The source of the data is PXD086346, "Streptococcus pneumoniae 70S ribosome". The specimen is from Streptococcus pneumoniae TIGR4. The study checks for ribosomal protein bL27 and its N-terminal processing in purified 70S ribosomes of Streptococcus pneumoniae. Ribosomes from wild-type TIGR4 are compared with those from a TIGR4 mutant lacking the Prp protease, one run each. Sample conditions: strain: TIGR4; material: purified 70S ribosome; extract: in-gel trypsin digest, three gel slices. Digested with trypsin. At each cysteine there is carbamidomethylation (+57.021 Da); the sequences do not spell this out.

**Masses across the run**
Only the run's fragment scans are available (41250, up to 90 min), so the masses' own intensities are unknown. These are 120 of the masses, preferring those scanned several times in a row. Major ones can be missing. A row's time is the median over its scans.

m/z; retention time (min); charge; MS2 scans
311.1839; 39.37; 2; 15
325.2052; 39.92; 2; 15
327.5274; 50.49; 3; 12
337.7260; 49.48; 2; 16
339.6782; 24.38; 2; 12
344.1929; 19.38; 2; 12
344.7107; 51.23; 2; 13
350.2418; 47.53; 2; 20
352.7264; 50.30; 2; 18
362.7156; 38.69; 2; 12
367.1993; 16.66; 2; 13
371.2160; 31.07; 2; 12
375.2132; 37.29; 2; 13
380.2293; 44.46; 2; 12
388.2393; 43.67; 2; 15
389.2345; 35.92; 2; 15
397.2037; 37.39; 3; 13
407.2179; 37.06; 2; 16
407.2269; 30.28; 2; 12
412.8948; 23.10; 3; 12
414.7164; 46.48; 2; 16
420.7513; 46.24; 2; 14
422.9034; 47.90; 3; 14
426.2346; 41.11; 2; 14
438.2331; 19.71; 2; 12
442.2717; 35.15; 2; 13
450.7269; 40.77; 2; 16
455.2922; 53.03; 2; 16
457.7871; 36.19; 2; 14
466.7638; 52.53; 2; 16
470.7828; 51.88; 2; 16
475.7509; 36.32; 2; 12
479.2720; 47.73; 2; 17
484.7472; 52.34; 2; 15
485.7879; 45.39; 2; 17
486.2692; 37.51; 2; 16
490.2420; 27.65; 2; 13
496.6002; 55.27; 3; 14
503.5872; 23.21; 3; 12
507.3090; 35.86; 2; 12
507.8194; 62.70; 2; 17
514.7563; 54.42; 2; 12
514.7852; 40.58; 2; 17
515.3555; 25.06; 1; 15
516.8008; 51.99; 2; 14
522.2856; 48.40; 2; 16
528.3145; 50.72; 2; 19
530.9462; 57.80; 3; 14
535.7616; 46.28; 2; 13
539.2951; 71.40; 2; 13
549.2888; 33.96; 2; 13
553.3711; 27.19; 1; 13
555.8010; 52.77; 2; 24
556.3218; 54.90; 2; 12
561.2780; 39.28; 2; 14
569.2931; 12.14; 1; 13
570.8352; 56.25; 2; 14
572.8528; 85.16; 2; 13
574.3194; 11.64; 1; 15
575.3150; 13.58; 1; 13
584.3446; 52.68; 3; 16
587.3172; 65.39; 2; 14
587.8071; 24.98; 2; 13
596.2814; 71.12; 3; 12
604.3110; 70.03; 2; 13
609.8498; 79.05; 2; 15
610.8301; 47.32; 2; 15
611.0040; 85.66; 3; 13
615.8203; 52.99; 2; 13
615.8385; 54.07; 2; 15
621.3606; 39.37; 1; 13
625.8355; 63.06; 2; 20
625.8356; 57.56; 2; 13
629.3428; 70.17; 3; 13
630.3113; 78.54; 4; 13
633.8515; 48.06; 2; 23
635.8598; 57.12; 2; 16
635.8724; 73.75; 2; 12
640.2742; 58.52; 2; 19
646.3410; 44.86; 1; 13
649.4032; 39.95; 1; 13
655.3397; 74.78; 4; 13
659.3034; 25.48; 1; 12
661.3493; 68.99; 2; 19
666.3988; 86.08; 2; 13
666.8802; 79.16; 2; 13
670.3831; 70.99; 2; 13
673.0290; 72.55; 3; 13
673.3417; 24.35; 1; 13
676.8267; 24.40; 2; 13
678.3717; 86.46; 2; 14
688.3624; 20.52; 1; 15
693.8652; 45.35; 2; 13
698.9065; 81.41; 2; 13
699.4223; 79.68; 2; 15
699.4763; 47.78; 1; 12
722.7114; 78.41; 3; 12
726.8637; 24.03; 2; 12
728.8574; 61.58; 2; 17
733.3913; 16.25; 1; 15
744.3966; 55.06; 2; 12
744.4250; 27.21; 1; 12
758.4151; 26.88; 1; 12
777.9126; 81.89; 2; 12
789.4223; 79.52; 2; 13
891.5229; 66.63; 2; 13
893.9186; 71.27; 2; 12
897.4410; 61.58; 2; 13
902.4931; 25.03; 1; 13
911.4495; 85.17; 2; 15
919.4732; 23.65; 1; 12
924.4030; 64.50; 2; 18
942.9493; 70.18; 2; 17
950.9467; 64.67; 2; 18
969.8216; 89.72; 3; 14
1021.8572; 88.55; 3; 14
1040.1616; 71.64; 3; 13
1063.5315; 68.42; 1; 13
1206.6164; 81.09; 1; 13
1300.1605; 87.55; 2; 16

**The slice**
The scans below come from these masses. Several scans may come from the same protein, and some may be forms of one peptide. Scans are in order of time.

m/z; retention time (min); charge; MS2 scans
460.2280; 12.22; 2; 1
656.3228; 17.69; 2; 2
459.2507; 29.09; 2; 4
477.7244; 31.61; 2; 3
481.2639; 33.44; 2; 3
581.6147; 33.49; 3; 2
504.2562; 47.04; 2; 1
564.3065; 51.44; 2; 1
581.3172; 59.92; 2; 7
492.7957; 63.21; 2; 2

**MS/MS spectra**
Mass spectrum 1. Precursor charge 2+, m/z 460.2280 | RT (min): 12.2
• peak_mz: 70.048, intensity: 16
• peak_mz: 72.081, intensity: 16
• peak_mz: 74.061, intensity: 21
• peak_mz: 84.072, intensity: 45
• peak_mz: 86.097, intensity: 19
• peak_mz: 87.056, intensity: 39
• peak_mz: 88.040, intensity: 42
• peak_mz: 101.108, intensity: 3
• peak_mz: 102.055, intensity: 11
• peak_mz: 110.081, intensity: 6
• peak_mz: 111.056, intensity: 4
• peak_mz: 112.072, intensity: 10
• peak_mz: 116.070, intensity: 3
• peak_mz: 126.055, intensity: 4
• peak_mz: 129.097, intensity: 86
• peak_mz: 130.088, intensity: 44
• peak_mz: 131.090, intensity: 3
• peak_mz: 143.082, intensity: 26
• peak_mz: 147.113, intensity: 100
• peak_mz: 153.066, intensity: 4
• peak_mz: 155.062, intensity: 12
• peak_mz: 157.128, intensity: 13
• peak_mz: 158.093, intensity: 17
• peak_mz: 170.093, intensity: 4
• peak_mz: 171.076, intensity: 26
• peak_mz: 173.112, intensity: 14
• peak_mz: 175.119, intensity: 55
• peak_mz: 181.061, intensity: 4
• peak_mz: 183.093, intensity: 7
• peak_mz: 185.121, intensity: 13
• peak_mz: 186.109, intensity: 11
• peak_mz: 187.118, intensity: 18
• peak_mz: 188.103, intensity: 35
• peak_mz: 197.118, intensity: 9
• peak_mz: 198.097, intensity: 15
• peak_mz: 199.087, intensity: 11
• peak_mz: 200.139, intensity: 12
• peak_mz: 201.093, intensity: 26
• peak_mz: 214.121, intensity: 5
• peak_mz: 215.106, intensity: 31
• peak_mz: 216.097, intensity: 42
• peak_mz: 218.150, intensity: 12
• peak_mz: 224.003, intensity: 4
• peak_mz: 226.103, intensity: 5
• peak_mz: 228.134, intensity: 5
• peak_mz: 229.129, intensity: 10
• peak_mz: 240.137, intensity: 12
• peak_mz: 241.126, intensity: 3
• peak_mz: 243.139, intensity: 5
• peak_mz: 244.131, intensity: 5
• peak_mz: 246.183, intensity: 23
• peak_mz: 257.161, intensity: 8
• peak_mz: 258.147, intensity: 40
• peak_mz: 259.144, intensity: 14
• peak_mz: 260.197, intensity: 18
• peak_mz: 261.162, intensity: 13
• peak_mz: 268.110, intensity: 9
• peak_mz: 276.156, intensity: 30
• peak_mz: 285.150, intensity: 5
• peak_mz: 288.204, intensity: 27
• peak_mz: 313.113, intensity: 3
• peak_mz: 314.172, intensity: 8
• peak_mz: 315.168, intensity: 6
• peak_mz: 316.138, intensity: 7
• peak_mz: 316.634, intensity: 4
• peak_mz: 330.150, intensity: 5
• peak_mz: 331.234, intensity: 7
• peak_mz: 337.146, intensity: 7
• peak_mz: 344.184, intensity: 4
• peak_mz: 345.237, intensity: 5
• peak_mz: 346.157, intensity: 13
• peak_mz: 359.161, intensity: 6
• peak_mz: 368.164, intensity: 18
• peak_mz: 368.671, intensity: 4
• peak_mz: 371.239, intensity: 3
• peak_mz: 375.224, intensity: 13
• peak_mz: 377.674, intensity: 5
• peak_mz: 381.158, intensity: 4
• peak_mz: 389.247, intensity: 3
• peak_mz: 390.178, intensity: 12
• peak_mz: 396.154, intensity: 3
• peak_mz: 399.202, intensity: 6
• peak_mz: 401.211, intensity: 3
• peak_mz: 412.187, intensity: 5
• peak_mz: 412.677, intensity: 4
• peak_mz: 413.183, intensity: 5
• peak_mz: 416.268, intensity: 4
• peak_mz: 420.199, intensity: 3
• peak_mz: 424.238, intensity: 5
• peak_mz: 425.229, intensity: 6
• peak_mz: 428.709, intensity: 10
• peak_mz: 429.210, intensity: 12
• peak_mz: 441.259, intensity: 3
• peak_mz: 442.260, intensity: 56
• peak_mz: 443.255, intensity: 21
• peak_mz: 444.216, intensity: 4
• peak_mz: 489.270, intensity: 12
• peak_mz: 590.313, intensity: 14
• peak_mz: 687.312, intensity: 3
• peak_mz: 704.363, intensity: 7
Marked peaks:
y1 147.113
y2 276.156
y3 375.224
y4 489.270
y5 590.313
y6 704.363
b2 216.097
y1-NH3 130.088
y2-H2O 258.147
b3-NH3 313.113
b4-H2O 413.183
a1 87.056
a2 188.103
internal-TNV 315.168
internal-NTNV 429.210
immonium V 72.081
immonium T 74.061
immonium K 101.108
immonium E 102.055
Top candidate: NTNTNVEK
Estimated probability: 0.99

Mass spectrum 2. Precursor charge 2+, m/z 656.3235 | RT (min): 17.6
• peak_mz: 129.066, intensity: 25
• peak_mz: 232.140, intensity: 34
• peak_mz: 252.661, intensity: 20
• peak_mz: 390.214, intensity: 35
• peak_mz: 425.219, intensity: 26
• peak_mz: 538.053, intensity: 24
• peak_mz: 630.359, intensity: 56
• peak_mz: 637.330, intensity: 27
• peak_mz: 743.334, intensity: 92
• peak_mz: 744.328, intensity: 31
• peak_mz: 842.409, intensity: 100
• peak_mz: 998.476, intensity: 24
Marked peaks:
y3 390.214
y6 743.334
y7 842.409
b2 129.066
Top candidate: GAANGVVSHENTR
Estimated probability: 0.90

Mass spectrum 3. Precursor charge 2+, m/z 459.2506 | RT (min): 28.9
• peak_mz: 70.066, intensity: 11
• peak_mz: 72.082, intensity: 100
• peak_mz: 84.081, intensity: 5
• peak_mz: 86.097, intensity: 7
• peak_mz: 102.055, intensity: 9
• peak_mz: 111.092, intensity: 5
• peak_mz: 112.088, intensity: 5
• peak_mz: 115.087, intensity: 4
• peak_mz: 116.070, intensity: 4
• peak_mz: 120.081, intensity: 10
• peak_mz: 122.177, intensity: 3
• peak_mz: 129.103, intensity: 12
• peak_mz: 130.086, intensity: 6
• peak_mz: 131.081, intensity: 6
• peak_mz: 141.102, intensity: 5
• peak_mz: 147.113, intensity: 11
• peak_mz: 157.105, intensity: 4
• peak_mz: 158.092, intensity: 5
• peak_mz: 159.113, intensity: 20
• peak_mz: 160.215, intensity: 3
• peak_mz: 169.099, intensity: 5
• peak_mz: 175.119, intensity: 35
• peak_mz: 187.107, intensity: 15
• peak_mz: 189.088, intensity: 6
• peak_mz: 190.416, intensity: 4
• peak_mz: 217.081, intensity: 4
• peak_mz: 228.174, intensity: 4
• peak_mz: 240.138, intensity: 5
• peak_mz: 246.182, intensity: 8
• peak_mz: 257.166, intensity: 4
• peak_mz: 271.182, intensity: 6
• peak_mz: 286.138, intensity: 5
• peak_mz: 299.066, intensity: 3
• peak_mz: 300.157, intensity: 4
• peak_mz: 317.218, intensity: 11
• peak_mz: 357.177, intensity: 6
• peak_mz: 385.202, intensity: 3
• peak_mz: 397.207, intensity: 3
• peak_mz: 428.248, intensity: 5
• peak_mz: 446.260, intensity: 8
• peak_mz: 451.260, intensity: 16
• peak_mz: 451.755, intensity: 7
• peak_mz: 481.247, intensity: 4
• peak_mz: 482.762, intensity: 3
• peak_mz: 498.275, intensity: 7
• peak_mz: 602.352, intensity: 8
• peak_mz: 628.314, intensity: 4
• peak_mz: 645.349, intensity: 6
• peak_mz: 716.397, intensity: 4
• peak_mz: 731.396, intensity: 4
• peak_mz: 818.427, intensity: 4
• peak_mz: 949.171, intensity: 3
Marked peaks:
y1 147.113
y2 246.182
y3 317.218
y4 446.260
y6 602.352
y7 731.396
y8 818.427
b2 187.107
y1-H2O 129.103
y1-NH3 130.086
y4-H2O 428.248
b2-H2O 169.099
a2 159.113
internal-SE-CO 189.088
internal-SE 217.081
internal-EGV 286.138
internal-VEA 300.157
internal-GVEA 357.177
immonium V 72.082
immonium K-NH3 84.081
immonium E 102.055
Top candidate: VSEGVEAVK
Estimated probability: 0.99

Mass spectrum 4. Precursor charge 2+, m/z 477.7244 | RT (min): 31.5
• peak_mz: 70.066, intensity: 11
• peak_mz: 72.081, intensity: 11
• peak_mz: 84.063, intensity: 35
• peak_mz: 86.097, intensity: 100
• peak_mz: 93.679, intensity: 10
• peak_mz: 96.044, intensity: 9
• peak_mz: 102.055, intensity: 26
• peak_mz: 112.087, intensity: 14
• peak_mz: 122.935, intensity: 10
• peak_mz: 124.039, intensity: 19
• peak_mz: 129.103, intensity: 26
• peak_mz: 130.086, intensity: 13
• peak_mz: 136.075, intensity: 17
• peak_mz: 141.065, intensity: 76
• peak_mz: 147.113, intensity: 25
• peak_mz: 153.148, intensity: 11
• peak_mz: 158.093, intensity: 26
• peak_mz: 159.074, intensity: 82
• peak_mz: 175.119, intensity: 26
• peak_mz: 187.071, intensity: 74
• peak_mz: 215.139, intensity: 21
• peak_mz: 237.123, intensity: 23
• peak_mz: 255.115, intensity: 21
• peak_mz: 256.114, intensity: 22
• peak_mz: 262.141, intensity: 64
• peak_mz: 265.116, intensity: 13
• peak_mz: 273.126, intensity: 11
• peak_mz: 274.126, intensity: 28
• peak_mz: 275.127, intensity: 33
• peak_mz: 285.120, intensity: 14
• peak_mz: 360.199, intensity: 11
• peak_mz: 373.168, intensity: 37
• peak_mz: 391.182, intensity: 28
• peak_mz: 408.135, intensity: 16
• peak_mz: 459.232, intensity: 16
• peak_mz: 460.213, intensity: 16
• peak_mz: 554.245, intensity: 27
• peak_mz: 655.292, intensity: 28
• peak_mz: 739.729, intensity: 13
Marked peaks:
y1 147.113
y2 262.141
y3 391.182
y4 554.245
y5 655.292
b2 187.071
y1-H2O 129.103
y1-NH3 130.086
y3-H2O 373.168
a2 159.074
internal-LT 215.139
internal-TY-CO 237.123
internal-TY 265.116
immonium L/I 86.097
immonium E 102.055
immonium Y 136.075
Top candidate: GELTYEDK
Estimated probability: 0.99

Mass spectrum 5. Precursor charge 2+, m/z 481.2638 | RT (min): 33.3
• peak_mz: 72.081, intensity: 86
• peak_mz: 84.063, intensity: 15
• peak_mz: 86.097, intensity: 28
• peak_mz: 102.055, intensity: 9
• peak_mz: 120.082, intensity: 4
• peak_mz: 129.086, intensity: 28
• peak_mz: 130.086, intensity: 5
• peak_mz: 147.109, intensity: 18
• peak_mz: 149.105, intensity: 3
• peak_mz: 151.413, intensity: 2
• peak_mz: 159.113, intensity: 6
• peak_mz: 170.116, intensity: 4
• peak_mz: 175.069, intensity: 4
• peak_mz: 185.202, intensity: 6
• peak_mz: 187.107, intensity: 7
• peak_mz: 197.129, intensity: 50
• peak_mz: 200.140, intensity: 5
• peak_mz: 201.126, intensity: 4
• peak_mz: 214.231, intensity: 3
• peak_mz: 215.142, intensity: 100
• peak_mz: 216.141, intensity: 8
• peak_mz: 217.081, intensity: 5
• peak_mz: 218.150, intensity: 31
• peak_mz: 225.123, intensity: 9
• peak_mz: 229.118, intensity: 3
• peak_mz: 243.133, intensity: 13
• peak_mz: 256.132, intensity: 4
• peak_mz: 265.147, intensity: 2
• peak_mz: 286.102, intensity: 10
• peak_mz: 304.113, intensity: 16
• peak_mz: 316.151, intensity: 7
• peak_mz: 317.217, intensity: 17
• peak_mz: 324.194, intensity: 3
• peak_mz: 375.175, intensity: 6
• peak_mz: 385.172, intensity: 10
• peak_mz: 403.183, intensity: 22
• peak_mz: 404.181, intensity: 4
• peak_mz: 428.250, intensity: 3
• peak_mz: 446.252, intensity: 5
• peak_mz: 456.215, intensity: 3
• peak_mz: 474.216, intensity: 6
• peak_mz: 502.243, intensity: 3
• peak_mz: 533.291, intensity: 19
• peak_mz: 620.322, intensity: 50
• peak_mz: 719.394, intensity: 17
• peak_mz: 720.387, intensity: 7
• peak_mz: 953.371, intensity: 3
Marked peaks:
y2 218.150
y3 317.217
y5 533.291
y6 620.322
y7 719.394
b2 243.133
y1-NH3 130.086
y2-H2O 200.140
y4-H2O 428.250
b2-H2O 225.123
b3-H2O 324.194
a1 102.055
internal-VS-CO 159.113
internal-SS 175.069
internal-VS 187.107
internal-SE 217.081
internal-EV 229.118
internal-SSE-H2O 286.102
internal-SSE 304.113
internal-SEV 316.151
internal-VSSE 403.183
immonium V 72.081
immonium L/I 86.097
Top candidate: EIVSSEVAK
Estimated probability: 0.99

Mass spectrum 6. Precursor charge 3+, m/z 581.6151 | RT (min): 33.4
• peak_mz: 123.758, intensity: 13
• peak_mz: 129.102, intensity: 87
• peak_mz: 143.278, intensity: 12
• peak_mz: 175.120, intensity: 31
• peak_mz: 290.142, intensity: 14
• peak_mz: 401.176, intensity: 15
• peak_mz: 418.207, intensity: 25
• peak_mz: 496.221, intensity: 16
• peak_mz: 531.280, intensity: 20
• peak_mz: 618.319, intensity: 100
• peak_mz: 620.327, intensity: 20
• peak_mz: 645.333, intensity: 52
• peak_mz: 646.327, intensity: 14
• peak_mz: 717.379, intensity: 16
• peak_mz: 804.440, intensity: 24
Marked peaks:
y1 175.120
y2 290.142
y3 418.207
y4 531.280
y5 618.319
y6 717.379
y3-NH3 401.176
Top candidate: TKEQHEADSVSLQDR
Estimated probability: 0.90

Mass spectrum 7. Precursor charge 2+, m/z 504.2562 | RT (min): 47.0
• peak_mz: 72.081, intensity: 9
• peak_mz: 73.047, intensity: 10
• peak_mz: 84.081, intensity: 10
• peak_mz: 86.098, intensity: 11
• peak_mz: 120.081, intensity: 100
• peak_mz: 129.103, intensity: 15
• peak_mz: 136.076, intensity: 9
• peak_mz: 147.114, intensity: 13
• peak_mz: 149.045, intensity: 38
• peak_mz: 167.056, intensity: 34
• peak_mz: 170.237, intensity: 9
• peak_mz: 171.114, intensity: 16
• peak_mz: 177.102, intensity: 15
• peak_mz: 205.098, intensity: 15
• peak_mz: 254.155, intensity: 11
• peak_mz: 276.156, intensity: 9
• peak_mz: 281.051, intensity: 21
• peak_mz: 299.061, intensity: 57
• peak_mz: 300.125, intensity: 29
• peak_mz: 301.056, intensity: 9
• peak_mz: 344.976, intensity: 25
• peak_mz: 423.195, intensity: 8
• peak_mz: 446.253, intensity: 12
Marked peaks:
y1 147.114
y2 276.156
y4 446.253
b2 205.098
y1-H2O 129.103
a2 177.102
immonium V 72.081
immonium K-NH3 84.081
immonium L/I 86.098
immonium F 120.081
Top candidate: FGEEVGLEK
Estimated probability: 0.98

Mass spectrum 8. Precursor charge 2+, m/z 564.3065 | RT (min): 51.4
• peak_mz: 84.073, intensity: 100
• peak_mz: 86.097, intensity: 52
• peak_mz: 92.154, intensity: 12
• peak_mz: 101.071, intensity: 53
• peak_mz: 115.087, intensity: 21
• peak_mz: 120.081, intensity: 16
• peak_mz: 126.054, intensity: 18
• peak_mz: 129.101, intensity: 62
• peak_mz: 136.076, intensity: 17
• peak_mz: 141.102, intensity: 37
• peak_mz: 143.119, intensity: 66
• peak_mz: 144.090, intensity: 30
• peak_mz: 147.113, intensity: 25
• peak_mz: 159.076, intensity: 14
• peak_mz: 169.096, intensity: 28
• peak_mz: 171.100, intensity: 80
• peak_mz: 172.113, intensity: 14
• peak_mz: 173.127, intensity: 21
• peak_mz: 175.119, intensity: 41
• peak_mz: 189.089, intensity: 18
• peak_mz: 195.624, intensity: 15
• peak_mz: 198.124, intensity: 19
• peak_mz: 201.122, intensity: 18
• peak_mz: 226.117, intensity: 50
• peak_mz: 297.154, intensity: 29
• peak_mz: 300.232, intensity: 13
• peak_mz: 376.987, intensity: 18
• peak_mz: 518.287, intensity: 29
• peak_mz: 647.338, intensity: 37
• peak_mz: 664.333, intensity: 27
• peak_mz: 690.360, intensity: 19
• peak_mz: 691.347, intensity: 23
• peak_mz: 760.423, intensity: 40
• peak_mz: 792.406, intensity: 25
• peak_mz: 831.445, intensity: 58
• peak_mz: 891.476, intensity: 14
Marked peaks:
y1 175.119
y4 518.287
y5 647.338
y6 760.423
y7 831.445
b2 169.096
b3 297.154
a2 141.102
immonium L/I 86.097
immonium Q 101.071
Top candidate: APQALETLER
Estimated probability: 0.99

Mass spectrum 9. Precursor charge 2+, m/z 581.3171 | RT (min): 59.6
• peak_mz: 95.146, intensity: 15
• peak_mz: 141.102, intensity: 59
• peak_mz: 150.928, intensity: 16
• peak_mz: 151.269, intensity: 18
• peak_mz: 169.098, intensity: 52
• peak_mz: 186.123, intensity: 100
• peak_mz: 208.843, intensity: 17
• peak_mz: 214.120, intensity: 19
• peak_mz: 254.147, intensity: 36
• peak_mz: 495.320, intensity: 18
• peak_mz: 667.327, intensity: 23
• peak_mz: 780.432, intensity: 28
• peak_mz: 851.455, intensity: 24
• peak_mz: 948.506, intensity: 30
Marked peaks:
y6 780.432
y7 851.455
y8 948.506
b2 214.120
a2 186.123
internal-PA-CO 141.102
internal-PA 169.098
Top candidate: NVPALYSEIR
Estimated probability: 0.90

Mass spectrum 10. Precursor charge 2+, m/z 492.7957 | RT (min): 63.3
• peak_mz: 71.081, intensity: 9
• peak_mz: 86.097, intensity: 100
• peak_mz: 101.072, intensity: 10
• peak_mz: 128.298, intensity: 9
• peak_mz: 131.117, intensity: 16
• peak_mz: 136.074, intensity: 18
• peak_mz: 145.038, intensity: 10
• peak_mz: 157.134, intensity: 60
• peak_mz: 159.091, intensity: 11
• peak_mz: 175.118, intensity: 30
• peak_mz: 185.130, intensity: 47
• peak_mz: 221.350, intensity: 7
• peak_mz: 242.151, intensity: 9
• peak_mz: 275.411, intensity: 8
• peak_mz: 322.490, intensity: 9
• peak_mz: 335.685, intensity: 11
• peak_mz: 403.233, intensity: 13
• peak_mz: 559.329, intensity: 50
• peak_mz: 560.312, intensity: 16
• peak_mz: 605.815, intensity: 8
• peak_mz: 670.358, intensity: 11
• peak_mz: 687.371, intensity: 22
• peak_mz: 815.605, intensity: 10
Marked peaks:
y1 175.118
y3 403.233
y5 559.329
y6 687.371
b2 185.130
y6-NH3 670.358
y6-NH3²⁺ 335.685
a2 157.134
internal-LQ 242.151
immonium L/I 86.097
immonium Q 101.072
Top candidate: ALLQGVLDR
Estimated probability: 0.99

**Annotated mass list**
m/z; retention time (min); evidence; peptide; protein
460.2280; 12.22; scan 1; NTNTNVEK; Stress response regulator gls24 homolog (A0A0H2URD5)
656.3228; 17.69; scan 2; GAANGVVSHENTR; Stress response regulator gls24 homolog (A0A0H2URD5)
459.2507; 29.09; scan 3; VSEGVEAVK; Stress response regulator gls24 homolog (A0A0H2URD5)
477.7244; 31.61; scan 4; GELTYEDK; Stress response regulator gls24 homolog (A0A0H2URD5)
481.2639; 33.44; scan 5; EIVSSEVAK; Stress response regulator gls24 homolog (A0A0H2URD5)
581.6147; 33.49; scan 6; TKEQHEADSVSLQDR; Stress response regulator gls24 homolog (A0A0H2URD5)
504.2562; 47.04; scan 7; FGEEVGLEK; asnS
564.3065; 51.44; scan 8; APQALETLER; asnS
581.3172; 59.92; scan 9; NVPALYSEIR; Stress response regulator gls24 homolog (A0A0H2URD5)
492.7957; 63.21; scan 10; ALLQGVLDR; asnS

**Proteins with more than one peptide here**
- Scans 1, 2, 3, 4, 5, 6 and 9: 7 peptides of Stress response regulator gls24 homolog (SP_1804, A0A0H2URD5). These scans cover residues 6-13, 25-32, 95-113, 131-145 and 179-200 of its 202 residues.
- Scans 7, 8 and 10: 3 peptides of Asparagine--tRNA ligase (asnS, Q97PR0). These scans cover residues 58-66 and 254-272 of its 447 residues.